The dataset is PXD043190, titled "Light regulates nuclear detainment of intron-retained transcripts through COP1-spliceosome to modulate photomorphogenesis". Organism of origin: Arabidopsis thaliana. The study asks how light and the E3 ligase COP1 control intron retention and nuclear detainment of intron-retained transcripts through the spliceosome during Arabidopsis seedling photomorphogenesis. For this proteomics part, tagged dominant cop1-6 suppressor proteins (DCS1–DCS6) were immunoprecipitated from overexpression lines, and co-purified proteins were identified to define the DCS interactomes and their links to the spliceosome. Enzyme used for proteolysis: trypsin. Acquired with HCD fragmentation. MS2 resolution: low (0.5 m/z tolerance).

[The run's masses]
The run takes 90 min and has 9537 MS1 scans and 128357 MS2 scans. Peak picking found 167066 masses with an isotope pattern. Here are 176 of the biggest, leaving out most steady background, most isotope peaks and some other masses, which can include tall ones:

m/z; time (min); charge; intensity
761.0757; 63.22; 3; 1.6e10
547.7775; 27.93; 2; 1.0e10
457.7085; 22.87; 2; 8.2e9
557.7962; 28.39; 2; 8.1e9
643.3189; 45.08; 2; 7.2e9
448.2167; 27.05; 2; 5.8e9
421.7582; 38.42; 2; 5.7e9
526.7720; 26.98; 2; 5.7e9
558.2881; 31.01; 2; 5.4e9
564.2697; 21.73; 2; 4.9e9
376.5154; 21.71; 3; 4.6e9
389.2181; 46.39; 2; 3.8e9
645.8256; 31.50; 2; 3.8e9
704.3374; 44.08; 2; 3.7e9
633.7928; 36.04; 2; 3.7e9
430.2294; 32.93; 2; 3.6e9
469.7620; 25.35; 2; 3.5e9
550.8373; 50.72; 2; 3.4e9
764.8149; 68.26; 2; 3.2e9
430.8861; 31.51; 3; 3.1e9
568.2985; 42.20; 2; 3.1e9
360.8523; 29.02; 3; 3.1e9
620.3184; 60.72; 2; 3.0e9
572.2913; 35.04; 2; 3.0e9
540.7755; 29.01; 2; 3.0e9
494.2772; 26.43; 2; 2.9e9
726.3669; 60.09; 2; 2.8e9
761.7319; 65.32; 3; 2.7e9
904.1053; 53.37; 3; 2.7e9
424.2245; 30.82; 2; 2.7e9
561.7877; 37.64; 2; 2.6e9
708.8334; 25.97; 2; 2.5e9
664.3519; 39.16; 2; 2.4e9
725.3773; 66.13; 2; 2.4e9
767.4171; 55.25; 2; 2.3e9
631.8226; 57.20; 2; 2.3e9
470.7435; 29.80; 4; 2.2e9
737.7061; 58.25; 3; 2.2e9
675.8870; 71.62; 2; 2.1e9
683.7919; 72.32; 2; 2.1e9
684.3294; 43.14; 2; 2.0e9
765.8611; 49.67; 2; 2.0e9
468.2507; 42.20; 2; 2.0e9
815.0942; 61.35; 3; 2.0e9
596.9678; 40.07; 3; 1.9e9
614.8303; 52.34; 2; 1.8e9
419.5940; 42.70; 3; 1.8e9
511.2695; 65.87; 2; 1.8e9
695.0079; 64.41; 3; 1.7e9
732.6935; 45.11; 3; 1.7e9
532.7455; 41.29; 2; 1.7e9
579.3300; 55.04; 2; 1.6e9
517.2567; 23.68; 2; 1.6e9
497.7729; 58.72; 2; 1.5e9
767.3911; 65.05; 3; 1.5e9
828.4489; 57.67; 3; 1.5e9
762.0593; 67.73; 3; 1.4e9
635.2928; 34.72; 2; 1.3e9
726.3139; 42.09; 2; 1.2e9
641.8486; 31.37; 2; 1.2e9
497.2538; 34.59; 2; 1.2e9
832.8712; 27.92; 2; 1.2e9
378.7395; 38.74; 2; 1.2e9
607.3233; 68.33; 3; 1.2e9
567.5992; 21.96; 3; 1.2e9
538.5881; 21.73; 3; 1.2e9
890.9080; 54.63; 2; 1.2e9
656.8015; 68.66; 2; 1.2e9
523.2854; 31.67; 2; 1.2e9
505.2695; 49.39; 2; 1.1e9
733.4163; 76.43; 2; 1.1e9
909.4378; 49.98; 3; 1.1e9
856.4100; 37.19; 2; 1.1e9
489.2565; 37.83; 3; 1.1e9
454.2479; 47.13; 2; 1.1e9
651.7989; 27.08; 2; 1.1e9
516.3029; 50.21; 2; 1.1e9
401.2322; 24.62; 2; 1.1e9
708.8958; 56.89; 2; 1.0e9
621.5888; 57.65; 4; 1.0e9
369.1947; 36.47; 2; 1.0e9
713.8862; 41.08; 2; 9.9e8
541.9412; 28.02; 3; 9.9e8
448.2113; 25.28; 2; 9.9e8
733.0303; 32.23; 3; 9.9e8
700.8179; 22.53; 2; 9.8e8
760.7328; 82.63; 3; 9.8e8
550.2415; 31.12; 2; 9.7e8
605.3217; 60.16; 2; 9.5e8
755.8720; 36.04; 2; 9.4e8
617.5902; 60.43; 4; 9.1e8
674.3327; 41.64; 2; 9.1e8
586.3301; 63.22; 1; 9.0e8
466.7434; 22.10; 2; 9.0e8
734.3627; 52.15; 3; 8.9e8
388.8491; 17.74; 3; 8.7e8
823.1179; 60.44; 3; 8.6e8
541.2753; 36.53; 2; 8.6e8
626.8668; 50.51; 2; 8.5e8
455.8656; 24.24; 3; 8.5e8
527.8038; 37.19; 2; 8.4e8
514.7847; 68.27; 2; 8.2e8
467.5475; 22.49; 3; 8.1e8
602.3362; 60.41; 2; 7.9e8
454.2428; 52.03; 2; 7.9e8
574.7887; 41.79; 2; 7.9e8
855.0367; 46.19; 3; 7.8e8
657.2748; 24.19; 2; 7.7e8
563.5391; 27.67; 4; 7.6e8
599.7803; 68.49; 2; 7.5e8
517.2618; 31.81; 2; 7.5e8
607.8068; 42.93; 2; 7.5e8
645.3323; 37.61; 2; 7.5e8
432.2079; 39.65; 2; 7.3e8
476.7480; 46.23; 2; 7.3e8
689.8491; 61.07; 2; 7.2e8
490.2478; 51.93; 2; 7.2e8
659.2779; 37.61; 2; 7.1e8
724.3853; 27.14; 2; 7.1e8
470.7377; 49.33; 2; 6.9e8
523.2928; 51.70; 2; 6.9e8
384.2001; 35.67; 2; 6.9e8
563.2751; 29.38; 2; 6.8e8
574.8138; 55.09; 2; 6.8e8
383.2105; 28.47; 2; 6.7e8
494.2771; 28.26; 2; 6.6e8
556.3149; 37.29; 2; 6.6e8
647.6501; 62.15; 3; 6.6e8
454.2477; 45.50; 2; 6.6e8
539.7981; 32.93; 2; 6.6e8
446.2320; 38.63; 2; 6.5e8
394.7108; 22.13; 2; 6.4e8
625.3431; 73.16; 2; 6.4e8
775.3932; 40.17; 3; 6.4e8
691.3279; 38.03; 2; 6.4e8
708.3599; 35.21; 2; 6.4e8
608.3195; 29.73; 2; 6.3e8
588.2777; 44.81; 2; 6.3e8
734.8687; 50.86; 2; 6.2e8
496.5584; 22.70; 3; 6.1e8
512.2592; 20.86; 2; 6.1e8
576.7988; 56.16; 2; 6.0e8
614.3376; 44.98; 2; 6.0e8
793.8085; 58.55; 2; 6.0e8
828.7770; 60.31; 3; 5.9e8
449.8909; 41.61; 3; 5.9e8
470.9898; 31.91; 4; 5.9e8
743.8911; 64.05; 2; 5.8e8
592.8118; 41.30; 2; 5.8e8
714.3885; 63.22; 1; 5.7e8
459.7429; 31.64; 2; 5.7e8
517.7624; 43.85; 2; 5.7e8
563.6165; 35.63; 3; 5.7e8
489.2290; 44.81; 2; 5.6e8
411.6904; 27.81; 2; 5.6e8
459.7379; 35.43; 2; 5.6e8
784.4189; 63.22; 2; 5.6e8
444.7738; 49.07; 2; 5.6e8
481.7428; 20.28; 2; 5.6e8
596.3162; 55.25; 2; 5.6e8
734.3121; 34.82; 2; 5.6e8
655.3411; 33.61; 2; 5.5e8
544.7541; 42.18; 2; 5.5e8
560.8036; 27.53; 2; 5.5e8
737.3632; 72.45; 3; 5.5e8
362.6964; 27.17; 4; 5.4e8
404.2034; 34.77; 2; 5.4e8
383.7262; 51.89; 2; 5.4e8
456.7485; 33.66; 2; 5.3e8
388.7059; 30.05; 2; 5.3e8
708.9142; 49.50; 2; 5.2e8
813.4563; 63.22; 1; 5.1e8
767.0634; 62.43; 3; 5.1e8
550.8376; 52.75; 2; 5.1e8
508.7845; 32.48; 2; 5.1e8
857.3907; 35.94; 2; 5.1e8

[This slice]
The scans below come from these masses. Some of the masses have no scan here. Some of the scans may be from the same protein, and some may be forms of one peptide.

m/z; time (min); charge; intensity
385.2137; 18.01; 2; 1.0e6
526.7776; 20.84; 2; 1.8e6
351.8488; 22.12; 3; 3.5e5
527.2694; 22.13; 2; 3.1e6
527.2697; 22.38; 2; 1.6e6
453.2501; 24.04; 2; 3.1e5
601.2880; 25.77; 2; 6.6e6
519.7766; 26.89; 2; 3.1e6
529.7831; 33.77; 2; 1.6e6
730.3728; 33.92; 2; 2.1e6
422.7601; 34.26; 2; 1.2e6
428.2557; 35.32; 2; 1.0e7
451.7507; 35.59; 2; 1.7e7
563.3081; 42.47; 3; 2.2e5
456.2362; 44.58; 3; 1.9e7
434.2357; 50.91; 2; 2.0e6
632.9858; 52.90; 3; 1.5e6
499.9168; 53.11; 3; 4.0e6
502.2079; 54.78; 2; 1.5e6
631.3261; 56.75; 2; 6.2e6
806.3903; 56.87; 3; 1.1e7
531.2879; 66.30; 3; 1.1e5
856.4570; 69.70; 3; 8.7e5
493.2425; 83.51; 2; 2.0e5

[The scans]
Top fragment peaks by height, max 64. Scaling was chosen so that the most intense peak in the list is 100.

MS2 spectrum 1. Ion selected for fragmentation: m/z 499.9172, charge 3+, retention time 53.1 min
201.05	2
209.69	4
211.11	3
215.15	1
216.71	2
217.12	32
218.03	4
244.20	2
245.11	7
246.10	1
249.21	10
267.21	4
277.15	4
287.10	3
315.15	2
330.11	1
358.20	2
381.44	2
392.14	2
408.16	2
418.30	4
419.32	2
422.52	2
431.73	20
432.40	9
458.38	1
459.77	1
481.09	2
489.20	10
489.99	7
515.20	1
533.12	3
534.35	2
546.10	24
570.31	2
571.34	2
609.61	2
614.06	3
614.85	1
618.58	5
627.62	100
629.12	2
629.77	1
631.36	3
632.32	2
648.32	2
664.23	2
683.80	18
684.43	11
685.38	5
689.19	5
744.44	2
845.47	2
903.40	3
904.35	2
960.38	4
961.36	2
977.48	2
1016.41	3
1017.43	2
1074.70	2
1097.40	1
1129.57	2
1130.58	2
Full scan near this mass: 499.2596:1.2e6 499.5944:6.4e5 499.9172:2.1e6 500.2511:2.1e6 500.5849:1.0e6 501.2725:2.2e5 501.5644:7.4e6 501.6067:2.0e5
Peptide: MLYLDTLDDSRR [99%]
From: ATP-dependent Clp protease proteolytic subunit-related protein 2, chloroplastic (CLPR2, Q9XJ36)
Annotated peaks: 209.69: y3^2, 217.12: a2, 245.11: b2, 267.21: y4^2, 408.16: b3, 418.30: y3, 431.73: y7^2, 489.20: y8^2, 533.12: y4, 546.10: y9^2, 627.62: y10^2, 683.80: y11^2, 960.38: y8-NH3, 961.36: y8-NH3 iso1

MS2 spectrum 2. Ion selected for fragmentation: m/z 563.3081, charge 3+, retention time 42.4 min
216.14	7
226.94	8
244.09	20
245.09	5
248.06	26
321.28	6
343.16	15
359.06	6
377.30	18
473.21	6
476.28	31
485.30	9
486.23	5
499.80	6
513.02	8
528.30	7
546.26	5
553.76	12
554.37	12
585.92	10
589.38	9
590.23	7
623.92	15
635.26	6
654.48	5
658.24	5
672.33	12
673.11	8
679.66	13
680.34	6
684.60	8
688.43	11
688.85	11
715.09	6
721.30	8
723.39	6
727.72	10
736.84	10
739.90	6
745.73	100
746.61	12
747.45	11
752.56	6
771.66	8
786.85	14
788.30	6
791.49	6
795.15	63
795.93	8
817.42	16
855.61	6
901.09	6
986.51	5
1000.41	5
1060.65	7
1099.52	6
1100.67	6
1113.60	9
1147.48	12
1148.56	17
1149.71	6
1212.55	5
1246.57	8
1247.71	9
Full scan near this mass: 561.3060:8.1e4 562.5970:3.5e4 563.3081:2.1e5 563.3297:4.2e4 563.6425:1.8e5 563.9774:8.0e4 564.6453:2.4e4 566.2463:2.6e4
Peptide: VVNEVSDKDLIVETK [99%]
From: Ethylene-insensitive protein 2 (EIN2, Q9S814)
Annotated peaks: 248.06: y2, 359.06: y3-H2O, 377.30: y3, 473.21: y8^2, 476.28: y4, 589.38: y5, 623.92: y11^2, 688.43: y12^2, 745.73: y13^2, 771.66: b14^2, 795.15: y14^2, 817.42: y7, 986.51: b9, 1060.65: y9, 1099.52: b10, 1147.48: y10, 1212.55: b11, 1246.57: y11

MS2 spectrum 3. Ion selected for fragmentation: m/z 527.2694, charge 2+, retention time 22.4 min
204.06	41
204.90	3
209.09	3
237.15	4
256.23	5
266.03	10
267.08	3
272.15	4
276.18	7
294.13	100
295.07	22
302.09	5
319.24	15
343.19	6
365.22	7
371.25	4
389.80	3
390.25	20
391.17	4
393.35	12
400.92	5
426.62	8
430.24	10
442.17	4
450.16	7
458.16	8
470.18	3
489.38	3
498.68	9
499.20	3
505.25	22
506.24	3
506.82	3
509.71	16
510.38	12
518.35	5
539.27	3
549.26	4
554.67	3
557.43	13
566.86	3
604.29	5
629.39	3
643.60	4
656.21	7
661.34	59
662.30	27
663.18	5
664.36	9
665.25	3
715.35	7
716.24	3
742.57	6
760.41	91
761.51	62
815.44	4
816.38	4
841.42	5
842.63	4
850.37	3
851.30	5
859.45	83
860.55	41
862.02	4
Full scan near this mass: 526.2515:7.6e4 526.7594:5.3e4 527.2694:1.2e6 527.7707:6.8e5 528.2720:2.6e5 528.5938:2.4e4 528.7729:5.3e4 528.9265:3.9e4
Peptide: GHVVGVDAN(deam)GK [99%]
From: E3 ubiquitin-protein ligase KEG (KEG, Q9FY48)
Annotated peaks: 204.06: y2, 276.18: b3-H2O, 294.13: b3, 319.24: y3, 365.22: a4, 390.25: y4, 391.17: y4 iso1, 393.35: b4, 430.24: y9^2, 498.68: y10^2, 505.25: y5, 506.24: y5 iso1, 549.26: b6, 604.29: y6, 661.34: y7, 662.30: y7 iso1, 664.36: b7, 665.25: b7 iso1, 760.41: y8, 841.42: y9-H2O, 850.37: b9, 859.45: y9, 860.55: y9 iso1

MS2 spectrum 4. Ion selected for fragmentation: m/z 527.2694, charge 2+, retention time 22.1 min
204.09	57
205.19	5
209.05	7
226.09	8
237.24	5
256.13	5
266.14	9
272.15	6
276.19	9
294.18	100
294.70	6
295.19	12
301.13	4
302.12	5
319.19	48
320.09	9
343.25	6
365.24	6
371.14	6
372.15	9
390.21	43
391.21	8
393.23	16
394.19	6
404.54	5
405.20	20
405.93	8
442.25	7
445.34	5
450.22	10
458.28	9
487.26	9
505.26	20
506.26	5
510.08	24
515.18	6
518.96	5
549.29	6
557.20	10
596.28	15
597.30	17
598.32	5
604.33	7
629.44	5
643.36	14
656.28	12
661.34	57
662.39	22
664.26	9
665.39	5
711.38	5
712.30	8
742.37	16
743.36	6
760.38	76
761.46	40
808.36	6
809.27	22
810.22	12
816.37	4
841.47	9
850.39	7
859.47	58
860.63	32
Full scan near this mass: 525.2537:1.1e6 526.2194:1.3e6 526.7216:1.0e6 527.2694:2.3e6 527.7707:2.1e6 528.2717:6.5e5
The same precursor as scan 3 and at about the same time. Shared peaks include scan 3's y2, y3, y4, y5, y6, y7, y8 and y9.
Peptide: GHVVGVDAN(deam)GK [98%]
From: E3 ubiquitin-protein ligase KEG (KEG, Q9FY48)
Annotated peaks: 204.09: y2, 266.14: a3, 276.19: b3-H2O, 294.18: b3, 301.13: y3-H2O, 302.12: y3-NH3, 319.19: y3, 365.24: a4, 372.15: y4-H2O, 390.21: y4, 391.21: y4 iso1, 393.23: b4, 394.19: b4 iso1, 450.22: b5, 487.26: y5-H2O, 505.26: y5, 506.26: y5 iso1, 549.29: b6, 604.33: y6, 643.36: y7-H2O, 661.34: y7, 662.39: y7 iso1, 664.26: b7, 665.39: b7 iso1, 742.37: y8-H2O, 760.38: y8, 761.46: y8 iso1, 841.47: y9-H2O, 850.39: b9, 859.47: y9, 860.63: y9 iso1

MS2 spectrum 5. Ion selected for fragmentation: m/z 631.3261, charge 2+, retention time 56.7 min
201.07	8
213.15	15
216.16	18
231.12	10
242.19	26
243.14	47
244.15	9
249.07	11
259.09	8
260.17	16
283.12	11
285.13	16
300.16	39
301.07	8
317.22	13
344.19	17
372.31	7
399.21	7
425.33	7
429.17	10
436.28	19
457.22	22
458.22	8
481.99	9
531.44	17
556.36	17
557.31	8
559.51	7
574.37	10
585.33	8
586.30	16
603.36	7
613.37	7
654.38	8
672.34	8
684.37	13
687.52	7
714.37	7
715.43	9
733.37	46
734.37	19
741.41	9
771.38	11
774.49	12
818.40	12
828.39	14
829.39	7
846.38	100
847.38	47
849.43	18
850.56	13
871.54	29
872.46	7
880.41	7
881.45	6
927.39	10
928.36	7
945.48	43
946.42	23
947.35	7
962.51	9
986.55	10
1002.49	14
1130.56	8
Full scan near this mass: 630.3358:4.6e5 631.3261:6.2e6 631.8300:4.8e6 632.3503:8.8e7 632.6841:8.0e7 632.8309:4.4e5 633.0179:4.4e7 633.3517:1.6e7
Peptide: SSSKPMDIVGQL [99%]
From: Ubiquitin C-terminal hydrolase 13 (UBP13, Q84WU2)
Annotated peaks: 242.19: y2-H2O, 243.14: y2-NH3, 260.17: y2, 300.16: y3-NH3, 317.22: y3, 372.31: b4-H2O, 399.21: y4-NH3, 733.37: b7, 734.37: b7 iso1, 818.40: a8, 828.39: b8-H2O, 846.38: b8, 847.38: b8 iso1, 927.39: b9-H2O, 945.48: b9, 946.42: b9 iso1, 1002.49: b10, 1130.56: b11

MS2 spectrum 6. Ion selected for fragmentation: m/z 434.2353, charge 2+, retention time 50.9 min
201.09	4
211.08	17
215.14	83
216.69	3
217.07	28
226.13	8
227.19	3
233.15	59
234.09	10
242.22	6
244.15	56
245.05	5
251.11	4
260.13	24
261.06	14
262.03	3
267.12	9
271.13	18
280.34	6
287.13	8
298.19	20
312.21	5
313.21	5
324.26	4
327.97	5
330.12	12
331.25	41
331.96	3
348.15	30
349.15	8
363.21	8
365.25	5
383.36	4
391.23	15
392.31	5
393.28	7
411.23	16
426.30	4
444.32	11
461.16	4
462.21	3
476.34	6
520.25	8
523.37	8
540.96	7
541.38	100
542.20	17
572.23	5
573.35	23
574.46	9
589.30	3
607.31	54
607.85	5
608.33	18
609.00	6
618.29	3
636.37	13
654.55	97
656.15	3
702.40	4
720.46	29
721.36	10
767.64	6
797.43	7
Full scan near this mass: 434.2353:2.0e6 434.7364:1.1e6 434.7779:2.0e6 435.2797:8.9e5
Peptide: unassigned

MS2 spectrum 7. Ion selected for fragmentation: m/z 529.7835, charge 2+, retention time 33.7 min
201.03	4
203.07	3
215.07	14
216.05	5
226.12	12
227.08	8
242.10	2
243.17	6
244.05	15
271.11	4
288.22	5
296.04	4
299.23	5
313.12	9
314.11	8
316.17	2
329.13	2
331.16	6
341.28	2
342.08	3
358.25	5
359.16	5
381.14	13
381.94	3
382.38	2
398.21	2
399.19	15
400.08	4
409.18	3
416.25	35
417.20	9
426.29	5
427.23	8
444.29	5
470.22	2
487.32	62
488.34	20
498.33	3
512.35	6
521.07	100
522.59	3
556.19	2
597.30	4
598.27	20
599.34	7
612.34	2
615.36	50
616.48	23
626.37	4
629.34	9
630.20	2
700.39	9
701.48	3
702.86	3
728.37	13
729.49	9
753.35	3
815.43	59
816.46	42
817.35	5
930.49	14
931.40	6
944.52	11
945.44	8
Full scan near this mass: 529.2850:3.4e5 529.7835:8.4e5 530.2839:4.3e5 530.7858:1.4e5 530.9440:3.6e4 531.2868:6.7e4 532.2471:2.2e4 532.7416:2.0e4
Peptide: QDSLQAGALR [99%]
From: GLABRA2 expression modulator (GEM, Q8S8F8)
Annotated peaks: 226.12: b2-H2O, 244.05: b2, 288.22: y2, 313.12: b3-H2O, 331.16: b3, 341.28: y3-H2O, 398.21: y4-H2O, 399.19: y4-NH3 or y8-H2O^2, 416.25: y4, 417.20: y4 iso1, 426.29: b4-H2O, 427.23: b4-NH3, 444.29: b4, 470.22: y5-NH3, 487.32: y5, 488.34: y5 iso1, 521.07: prec-H2O^2, 597.30: y6-H2O, 598.27: y6-NH3, 599.34: y6-NH3 iso1, 615.36: y6, 616.48: y6 iso1, 700.39: b7, 701.48: b7 iso1, 728.37: y7, 753.35: b8-H2O, 815.43: y8, 930.49: y9, 931.40: y9 iso1

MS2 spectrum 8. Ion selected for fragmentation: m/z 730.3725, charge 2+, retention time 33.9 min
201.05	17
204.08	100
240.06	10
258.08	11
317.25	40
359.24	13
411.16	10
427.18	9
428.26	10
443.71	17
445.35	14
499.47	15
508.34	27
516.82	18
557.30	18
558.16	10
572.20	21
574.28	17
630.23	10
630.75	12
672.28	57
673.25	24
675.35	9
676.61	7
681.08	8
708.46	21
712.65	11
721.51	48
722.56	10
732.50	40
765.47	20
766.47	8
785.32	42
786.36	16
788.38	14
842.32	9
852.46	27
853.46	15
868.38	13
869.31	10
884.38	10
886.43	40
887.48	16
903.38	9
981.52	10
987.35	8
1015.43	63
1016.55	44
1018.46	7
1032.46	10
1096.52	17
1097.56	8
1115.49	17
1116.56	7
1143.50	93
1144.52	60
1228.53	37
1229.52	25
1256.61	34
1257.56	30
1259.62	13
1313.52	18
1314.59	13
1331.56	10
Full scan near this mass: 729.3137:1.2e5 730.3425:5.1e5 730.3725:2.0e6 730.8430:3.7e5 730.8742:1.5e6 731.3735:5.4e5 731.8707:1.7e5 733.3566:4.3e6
Peptide: VARDDDITEQIGK [99%]
From: Ubiquitin C-terminal hydrolase 13 (UBP13, Q84WU2)
Annotated peaks: 204.08: y2, 317.25: y3, 427.18: y4-H2O, 428.26: y4-NH3, 445.35: y4, 508.34: b9^2, 557.30: b5 or y5-NH3, 572.20: b10^2, 574.28: y5, 672.28: b6, 673.25: b6 iso1, 675.35: y6, 681.08: y12^2, 721.51: prec-H2O^2, 785.32: b7, 786.36: b7 iso1, 788.38: y7, 868.38: b8-H2O, 886.43: b8, 887.48: b8 iso1, 903.38: y8, 987.35: a9, 1015.43: b9, 1016.55: b9 iso1, 1018.46: y9, 1115.49: y10-H2O or a10, 1143.50: b10, 1144.52: b10 iso1, 1256.61: b11, 1257.56: b11 iso1, 1313.52: b12, 1314.59: b12 iso1

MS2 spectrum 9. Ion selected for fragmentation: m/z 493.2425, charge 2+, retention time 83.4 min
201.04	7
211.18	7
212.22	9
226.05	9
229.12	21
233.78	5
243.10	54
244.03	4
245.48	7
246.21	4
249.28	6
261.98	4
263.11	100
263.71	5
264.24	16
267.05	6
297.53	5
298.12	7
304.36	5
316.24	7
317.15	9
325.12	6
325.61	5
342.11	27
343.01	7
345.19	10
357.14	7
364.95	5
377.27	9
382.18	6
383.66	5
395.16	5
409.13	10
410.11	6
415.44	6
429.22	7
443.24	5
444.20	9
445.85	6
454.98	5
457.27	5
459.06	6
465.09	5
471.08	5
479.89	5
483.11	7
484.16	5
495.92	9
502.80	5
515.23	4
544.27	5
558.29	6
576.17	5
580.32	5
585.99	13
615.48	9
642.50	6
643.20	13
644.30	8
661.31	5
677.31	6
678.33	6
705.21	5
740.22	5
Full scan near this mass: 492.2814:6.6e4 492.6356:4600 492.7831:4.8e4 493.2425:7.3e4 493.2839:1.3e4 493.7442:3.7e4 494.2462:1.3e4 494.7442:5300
Peptide: NQVSFFPF [98%]
From: Cytochrome P450 72A13 (CYP72A13, Q9LUC8) (or a close relative)
Annotated peaks: 226.05: b2-NH3, 243.10: b2, 263.11: y2, 325.12: b3-NH3, 342.11: b3, 429.22: b4, 558.29: b5-H2O

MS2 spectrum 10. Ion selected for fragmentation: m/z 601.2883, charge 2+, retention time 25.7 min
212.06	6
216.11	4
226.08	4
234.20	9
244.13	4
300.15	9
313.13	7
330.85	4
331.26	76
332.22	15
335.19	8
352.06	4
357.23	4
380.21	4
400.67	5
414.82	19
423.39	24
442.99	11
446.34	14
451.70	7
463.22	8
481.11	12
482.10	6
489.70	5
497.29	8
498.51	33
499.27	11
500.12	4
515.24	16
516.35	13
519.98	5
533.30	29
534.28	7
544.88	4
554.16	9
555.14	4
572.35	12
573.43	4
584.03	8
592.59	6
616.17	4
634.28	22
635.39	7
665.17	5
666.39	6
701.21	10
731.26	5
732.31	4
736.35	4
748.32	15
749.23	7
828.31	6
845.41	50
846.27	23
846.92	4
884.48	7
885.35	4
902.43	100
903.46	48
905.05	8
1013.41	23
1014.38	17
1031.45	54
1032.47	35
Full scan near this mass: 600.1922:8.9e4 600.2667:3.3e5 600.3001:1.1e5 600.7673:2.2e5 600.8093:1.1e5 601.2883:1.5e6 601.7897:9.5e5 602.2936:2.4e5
Peptide: unknown

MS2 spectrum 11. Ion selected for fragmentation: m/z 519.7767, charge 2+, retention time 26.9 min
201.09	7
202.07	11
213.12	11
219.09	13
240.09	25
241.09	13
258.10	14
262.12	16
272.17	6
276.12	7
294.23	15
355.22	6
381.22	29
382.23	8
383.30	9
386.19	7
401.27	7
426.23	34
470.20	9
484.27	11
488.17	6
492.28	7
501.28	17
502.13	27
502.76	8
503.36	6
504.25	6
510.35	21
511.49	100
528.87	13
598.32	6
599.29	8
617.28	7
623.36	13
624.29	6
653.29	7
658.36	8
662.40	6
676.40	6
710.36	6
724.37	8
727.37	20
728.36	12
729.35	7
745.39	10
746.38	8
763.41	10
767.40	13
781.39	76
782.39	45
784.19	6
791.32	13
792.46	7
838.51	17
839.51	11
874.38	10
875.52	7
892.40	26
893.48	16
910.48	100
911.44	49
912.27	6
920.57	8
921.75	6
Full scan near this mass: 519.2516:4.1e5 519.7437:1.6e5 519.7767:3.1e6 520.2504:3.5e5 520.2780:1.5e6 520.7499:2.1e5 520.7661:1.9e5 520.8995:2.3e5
Peptide: KEGTIESFK [99%]
From: Metallo-hydrolase/oxidoreductase superfamily protein (T3M22.5, Q9C535)
Annotated peaks: 240.09: b2-H2O, 258.10: b2, 276.12: y2-H2O, 294.23: y2, 381.22: y3, 382.23: y3 iso1, 492.28: y4-H2O, 501.28: a5, 510.35: y4, 623.36: y5, 624.29: y5 iso1, 658.36: b6, 724.37: y6, 727.37: b7-H2O, 745.39: b7, 763.41: y7-H2O, 781.39: y7, 782.39: y7 iso1, 874.38: b8-H2O, 892.40: b8, 910.48: y8, 911.44: y8 iso1

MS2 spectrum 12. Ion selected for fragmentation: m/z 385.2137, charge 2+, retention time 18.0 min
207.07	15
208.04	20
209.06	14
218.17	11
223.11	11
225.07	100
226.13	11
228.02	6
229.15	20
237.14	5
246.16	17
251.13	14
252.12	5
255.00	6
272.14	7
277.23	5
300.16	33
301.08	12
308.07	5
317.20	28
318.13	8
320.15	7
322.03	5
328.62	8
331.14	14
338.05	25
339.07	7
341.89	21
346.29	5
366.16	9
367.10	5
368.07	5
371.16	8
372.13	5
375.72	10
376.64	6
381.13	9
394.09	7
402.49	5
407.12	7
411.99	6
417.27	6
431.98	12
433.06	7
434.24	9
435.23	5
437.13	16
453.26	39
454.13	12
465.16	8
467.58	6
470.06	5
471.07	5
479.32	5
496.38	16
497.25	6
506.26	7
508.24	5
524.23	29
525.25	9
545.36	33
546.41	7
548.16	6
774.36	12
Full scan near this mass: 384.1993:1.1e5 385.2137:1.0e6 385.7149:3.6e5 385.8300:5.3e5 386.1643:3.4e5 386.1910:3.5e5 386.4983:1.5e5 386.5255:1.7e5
Peptide: (pyro)-QILDAAR [95%]
From: Small ribosomal subunit protein uS10c (RPS10, Q9LK61)
Annotated peaks: 207.07: b2-H2O, 208.04: b2-NH3, 225.07: b2, 229.15: y2-NH3, 246.16: y2, 300.16: y3-NH3, 317.20: y3, 320.15: b3-H2O, 338.05: b3, 453.26: b4, 454.13: b4 iso1, 506.26: b5-H2O, 524.23: b5, 525.25: b5 iso1, 545.36: y5, 546.41: y5 iso1

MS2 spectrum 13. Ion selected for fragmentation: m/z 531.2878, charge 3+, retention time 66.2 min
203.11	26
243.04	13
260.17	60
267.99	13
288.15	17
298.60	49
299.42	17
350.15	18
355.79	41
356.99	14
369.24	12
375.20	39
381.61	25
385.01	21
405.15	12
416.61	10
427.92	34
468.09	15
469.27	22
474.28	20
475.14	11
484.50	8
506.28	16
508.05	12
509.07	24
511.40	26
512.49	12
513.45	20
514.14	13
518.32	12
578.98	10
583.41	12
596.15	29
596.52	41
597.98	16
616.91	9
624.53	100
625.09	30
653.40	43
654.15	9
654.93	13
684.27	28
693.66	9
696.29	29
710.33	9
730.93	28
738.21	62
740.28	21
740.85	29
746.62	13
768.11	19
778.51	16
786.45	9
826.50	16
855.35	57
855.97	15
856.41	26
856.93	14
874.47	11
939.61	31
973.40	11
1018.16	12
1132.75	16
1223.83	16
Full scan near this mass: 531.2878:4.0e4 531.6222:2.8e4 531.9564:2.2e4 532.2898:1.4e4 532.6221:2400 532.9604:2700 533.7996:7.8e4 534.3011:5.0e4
Peptide: ISRPGLISDFMDLK [99%]
From: Cold-responsive protein kinase 1 (CRPK1, Q93YN1)
Annotated peaks: 260.17: y2, 369.24: b7^2, 375.20: y3, 385.01: y6^2, 427.92: y7^2, 506.28: y4, 511.40: b5, 624.53: b6, 653.40: y5, 696.29: y12^2, 740.28: y13^2, 855.35: y7, 939.61: b9

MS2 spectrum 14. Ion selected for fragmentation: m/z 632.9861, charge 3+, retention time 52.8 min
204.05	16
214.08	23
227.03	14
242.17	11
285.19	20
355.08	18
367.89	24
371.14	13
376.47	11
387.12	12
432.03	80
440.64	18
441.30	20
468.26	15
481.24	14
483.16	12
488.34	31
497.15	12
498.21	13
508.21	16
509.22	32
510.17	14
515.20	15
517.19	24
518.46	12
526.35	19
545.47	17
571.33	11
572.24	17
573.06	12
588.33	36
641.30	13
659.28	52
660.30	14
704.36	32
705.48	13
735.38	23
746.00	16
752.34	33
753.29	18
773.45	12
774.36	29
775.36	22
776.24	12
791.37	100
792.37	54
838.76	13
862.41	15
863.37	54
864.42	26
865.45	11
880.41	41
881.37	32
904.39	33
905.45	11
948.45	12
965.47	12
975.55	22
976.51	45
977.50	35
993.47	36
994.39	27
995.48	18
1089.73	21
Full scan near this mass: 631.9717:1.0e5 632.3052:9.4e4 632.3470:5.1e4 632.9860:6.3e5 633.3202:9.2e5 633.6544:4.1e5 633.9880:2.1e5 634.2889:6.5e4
Peptide: QLFHPEQLISGKEDAAN [99%]
From: Tubulin alpha-2 chain (TUBA2, B9DGT7) (or a close relative)
Annotated peaks: 204.05: y2, 214.08: a2, 242.17: b2, 371.14: b3-H2O, 440.64: b7^2, 488.34: b8-H2O^2, 497.15: b8^2, 508.21: b4-H2O, 509.22: y10^2, 526.35: b4, 704.36: y7, 705.48: y7 iso1, 752.34: b6, 753.29: b6 iso1, 791.37: y8, 792.37: y8 iso1, 862.41: b7-H2O, 863.37: b7-NH3, 864.42: b7-NH3 iso1, 880.41: b7, 904.39: y9, 905.45: y9 iso1, 993.47: b8, 994.39: b8 iso1

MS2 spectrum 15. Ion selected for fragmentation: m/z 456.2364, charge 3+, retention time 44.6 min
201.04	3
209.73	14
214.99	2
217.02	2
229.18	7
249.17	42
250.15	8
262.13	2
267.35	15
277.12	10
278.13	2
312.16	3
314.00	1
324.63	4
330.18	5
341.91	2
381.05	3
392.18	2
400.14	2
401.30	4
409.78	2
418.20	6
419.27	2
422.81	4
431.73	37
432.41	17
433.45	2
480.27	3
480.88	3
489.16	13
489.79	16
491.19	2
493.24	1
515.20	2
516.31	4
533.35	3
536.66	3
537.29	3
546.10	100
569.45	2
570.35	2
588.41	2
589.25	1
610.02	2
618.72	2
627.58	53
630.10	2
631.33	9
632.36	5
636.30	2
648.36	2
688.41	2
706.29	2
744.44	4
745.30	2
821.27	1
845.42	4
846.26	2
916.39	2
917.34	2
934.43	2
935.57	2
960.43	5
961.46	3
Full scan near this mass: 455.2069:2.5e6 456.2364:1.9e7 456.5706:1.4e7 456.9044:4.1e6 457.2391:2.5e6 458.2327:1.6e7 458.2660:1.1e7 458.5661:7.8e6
Against scan 1, this peptide measures about 131.04 Da lighter. Recurring here: that scan's y3, y3^2, y4, y4^2, y7^2, y8^2, y9^2 and y10^2. Moved by the same mass: that scan's b3 to 277.12 (b2 here).
Peptide: LYLDTLDDSRR [99%]
From: ATP-dependent Clp protease proteolytic subunit-related protein 2, chloroplastic (CLPR2, Q9XJ36)
Annotated peaks: 209.73: y3^2, 249.17: a2, 267.35: y4^2, 277.12: b2, 324.63: y5^2, 401.30: y3-NH3, 418.20: y3, 419.27: y3 iso1, 431.73: y7^2, 489.16: y8^2, 516.31: y4-NH3, 533.35: y4, 546.10: y9^2, 627.58: y10^2, 631.33: y5-NH3, 632.36: y5-NH3 iso1, 648.36: y5

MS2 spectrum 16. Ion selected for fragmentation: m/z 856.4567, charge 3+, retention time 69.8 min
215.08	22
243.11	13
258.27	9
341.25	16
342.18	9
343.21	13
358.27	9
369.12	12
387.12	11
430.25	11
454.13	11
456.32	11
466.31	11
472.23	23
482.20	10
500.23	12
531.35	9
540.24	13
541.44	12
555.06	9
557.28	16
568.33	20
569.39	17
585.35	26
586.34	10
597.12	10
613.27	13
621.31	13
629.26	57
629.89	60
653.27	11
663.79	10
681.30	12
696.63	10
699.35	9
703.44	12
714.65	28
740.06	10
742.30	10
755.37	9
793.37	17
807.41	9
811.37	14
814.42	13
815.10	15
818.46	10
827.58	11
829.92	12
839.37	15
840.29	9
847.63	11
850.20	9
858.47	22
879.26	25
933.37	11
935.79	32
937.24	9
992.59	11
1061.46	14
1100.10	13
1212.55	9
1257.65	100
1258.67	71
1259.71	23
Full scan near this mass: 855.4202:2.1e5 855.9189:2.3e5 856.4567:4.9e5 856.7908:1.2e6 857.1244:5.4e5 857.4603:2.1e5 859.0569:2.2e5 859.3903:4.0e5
Peptide: LEDNLLIETVGIPVQDDEKGITR [99%]
From: Radical SAM superfamily protein (At2g39670, F4IVY6)
Annotated peaks: 215.08: a2, 243.11: b2, 358.27: b3, 454.13: b4-H2O, 472.23: b4, 531.35: y9^2, 557.28: y5-NH3 or a5, 568.33: b5-NH3, 585.35: b5, 586.34: b5 iso1, 629.26: y11^2, 681.30: b6-NH3, 703.44: y6, 714.65: y13^2, 793.37: b7-H2O, 811.37: b7, 814.42: y15^2, 818.46: y7, 879.26: y16^2, 933.37: y8, 935.79: y17^2, 1061.46: y9, 1257.65: y11, 1258.67: y11 iso1

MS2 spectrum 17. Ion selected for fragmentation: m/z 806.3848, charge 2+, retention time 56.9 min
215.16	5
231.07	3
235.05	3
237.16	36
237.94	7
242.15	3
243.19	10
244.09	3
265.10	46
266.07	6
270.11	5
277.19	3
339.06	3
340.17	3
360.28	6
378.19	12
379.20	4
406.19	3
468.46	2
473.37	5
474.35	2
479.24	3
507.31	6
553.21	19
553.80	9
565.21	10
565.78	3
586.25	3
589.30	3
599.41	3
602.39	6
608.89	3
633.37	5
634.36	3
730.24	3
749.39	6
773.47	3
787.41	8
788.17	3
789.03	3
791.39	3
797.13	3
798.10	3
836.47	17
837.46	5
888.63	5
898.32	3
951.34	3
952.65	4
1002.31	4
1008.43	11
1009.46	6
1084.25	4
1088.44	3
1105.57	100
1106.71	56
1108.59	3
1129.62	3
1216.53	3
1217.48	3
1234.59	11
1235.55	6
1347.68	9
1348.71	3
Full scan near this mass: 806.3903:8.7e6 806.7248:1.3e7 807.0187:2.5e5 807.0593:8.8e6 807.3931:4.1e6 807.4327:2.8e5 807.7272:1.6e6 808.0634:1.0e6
Peptide: TYLEPGDSFELNAR [99%]
From: Metallo-hydrolase/oxidoreductase superfamily protein (T3M22.5, Q9C535)
Annotated peaks: 237.16: a2, 265.10: b2, 378.19: b3, 379.20: b3 iso1, 473.37: y4, 479.24: a4, 507.31: b4, 553.21: y10^2, 586.25: b5-H2O, 602.39: y5, 633.37: a6, 749.39: y6, 836.47: y7, 837.46: y7 iso1, 1008.43: y9, 1009.46: y9 iso1, 1088.44: y10-NH3, 1105.57: y10, 1106.71: y10 iso1, 1216.53: y11-H2O, 1234.59: y11, 1235.55: y11 iso1, 1347.68: y12

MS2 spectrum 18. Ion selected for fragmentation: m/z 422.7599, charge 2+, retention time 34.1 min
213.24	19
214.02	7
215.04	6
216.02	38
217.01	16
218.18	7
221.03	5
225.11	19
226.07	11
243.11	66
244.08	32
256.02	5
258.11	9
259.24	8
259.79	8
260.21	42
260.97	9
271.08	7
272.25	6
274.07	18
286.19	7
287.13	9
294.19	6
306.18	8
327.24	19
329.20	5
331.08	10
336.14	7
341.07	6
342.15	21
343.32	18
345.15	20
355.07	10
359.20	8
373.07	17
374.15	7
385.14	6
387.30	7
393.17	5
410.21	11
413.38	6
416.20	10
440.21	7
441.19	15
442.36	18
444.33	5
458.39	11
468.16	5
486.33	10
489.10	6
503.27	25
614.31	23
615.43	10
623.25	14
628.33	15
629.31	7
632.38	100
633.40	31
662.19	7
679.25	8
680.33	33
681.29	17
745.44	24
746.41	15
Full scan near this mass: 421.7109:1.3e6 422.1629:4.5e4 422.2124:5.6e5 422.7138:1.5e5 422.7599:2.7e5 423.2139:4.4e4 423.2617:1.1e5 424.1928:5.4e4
Peptide: VIESGVLK [95%]
From: Bifunctional TH2 protein, mitochondrial (TH2, F4KFT7)
Annotated peaks: 213.24: b2, 260.21: y2, 342.15: b3, 359.20: y3, 416.20: y4, 468.16: b5-H2O, 486.33: b5 or y5-NH3, 503.27: y5, 614.31: y6-H2O, 615.43: y6-H2O iso1, 632.38: y6, 633.40: y6 iso1, 680.33: b7-H2O, 681.29: b7-H2O iso1, 745.44: y7, 746.41: y7 iso1

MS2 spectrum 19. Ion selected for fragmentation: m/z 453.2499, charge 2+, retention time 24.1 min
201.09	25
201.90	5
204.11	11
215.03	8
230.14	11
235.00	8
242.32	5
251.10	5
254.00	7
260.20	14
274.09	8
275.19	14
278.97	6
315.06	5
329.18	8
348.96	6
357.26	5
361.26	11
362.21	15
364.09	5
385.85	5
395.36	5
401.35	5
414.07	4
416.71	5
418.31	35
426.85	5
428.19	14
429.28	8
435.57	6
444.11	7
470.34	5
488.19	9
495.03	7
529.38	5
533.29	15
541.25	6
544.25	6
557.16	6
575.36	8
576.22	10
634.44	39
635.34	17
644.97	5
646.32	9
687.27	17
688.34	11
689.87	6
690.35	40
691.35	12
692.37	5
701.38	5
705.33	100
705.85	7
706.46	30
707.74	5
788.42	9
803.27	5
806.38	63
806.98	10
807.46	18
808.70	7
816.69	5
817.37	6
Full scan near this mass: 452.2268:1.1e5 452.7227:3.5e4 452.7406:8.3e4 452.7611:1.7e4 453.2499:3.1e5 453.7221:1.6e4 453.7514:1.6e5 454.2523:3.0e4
Peptide: VTATDGTIK [99%]
From: Radical SAM superfamily protein (At2g39670, F4IVY6)
Annotated peaks: 201.09: b2, 260.20: y2, 361.26: y3, 418.31: y4, 488.19: b5, 533.29: y5, 634.44: y6, 635.34: y6 iso1, 646.32: b7, 705.33: y7, 788.42: y8-H2O, 806.38: y8

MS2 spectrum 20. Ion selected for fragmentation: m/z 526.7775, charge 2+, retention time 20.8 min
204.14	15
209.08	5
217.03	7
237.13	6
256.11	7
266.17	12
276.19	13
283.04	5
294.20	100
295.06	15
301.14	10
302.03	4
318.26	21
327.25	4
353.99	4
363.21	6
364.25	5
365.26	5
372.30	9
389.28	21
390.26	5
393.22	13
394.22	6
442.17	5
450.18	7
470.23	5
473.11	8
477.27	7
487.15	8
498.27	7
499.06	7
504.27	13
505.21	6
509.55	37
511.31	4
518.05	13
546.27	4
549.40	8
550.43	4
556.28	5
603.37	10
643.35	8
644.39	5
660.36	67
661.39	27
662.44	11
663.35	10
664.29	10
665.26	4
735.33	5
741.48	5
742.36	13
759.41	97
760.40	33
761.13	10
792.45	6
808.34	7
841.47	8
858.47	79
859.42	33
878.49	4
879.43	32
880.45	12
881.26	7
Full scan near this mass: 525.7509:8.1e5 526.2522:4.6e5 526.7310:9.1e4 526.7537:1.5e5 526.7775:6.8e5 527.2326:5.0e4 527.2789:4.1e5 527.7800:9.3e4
Relative to scan 3, this peptide measures about 0.98 Da lighter. The peaks in common include scan 3's b3, b4, b6, y2 and y10^2.
Peptide: GHVVGVDANGK [99%]
From: E3 ubiquitin-protein ligase KEG (KEG, Q9FY48)
Annotated peaks: 204.14: y2, 266.17: a3, 276.19: b3-H2O, 294.20: b3, 301.14: y3-NH3, 318.26: y3, 365.26: a4, 372.30: y4-NH3, 389.28: y4, 390.26: y4 iso1, 393.22: b4, 450.18: b5, 498.27: y10^2, 504.27: y5, 505.21: y5 iso1, 518.05: prec-H2O^2, 549.40: b6, 550.43: b6 iso1, 603.37: y6, 643.35: y7-NH3, 660.36: y7, 661.39: y7 iso1, 735.33: b8, 741.48: y8-H2O, 742.36: y8-NH3, 759.41: y8, 760.40: y8 iso1, 841.47: y9-NH3, 858.47: y9, 859.42: y9 iso1, 878.49: a10

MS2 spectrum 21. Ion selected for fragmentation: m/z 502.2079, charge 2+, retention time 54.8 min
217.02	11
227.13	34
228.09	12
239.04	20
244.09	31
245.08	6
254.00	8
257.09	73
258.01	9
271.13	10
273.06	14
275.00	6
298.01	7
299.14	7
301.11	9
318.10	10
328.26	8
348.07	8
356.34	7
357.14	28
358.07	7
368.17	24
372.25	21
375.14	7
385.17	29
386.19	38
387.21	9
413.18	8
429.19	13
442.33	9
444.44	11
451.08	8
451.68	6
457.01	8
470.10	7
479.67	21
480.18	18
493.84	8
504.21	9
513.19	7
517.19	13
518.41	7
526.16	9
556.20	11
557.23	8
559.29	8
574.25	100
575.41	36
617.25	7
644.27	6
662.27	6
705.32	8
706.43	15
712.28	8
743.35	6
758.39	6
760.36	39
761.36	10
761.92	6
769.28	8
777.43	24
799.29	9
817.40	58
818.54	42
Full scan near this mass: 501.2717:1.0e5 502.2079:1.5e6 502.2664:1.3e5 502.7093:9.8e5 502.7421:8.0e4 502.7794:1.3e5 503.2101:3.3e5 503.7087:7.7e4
Peptide: WGWGMETH [99%]
From: E3 ubiquitin-protein ligase KEG (KEG, Q9FY48)
Annotated peaks: 244.09: b2, 257.09: y2, 368.17: y3-H2O, 386.19: y3, 387.21: y3 iso1, 517.19: y4, 556.20: y5-H2O, 574.25: y5, 575.41: y5 iso1, 760.36: y6, 761.36: y6 iso1, 799.29: y7-H2O, 817.40: y7

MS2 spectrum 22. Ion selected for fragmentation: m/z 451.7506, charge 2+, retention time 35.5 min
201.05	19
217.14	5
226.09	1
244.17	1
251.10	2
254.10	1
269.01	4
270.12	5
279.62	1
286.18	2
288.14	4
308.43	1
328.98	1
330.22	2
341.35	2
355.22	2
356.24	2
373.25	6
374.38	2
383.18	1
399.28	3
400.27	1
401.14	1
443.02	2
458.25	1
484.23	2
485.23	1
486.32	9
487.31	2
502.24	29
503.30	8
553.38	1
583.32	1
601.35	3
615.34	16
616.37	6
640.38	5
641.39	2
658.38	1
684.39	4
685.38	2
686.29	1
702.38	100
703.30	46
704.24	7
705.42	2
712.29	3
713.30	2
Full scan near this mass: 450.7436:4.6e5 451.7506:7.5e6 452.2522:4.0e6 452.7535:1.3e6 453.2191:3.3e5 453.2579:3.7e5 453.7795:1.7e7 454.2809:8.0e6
Peptide: SLSIERPT [99%]
From: Tubulin alpha-2 chain (TUBA2, B9DGT7)
Annotated peaks: 201.05: b2, 217.14: y2, 270.12: b3-H2O, 288.14: b3, 355.22: y3-H2O, 373.25: y3, 374.38: y3 iso1, 484.23: y4-H2O, 502.24: y4, 503.30: y4 iso1, 615.34: y5, 616.37: y5 iso1, 684.39: y6-H2O, 702.38: y6, 703.30: y6 iso1

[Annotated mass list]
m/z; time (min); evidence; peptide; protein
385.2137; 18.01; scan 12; (pyro)-QILDAAR; RPS10
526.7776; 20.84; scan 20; GHVVGVDANGK; KEG
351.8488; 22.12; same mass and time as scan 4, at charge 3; GHVVGVDAN(deam)GK; KEG
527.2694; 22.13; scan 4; GHVVGVDAN(deam)GK; KEG
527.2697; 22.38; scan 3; GHVVGVDAN(deam)GK; KEG
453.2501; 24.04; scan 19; VTATDGTIK; Radical SAM superfamily protein (F4IVY6)
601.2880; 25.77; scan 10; unknown; -
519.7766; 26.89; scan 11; KEGTIESFK; T3M22.5
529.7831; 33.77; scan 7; QDSLQAGALR; GEM
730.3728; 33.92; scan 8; VARDDDITEQIGK; UBP13
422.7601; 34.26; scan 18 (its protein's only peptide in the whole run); VIESGVLK; TH2 (rests on one peptide)
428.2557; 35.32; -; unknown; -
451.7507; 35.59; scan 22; SLSIERPT; TUBA2
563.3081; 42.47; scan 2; VVNEVSDKDLIVETK; EIN2
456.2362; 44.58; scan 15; LYLDTLDDSRR; CLPR2
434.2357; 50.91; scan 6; unknown; -
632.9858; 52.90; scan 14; QLFHPEQLISGKEDAAN; TUBA2 (or a close relative)
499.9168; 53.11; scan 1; MLYLDTLDDSRR; CLPR2
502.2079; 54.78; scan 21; WGWGMETH; KEG
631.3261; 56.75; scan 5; SSSKPMDIVGQL; UBP13
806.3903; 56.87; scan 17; TYLEPGDSFELNAR; T3M22.5
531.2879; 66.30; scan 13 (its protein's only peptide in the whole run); ISRPGLISDFMDLK; CRPK1 (rests on one peptide)
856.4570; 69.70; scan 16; LEDNLLIETVGIPVQDDEKGITR; Radical SAM superfamily protein (F4IVY6)
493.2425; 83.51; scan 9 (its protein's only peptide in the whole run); NQVSFFPF; CYP72A13 (or a close relative) (rests on one peptide)

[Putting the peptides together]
- Scans 1 and 15: 2 peptides of ATP-dependent Clp protease proteolytic subunit-related protein 2, chloroplastic (CLPR2, Q9XJ36). These scans cover residues 118-129 of its 279 residues.
- Scans 3, 4, 20 and 21: 2 peptides of E3 ubiquitin-protein ligase KEG (KEG, Q9FY48). These scans cover residues 1577-1584 and 1588-1598 of its 1625 residues.
- Scans 5 and 8: 2 peptides of Ubiquitin C-terminal hydrolase 13 (UBP13, Q84WU2). These scans cover residues 570-582 and 715-726 of its 1115 residues.
- Scans 11 and 17: 2 peptides of Metallo-hydrolase/oxidoreductase superfamily protein (T3M22.5, Q9C535). These scans cover residues 188-201 and 312-320 of its 350 residues.
- Scans 14 and 22: 2 peptides of Tubulin alpha-2 chain (TUBA2, B9DGT7). These scans cover residues 85-101 and 216-223 of its 450 residues. 1 of the peptides could also come from a close relative.
- Scans 16 and 19: 2 peptides of Radical SAM superfamily protein (At2g39670, F4IVY6). These scans cover residues 134-142 and 147-169 of its 431 residues.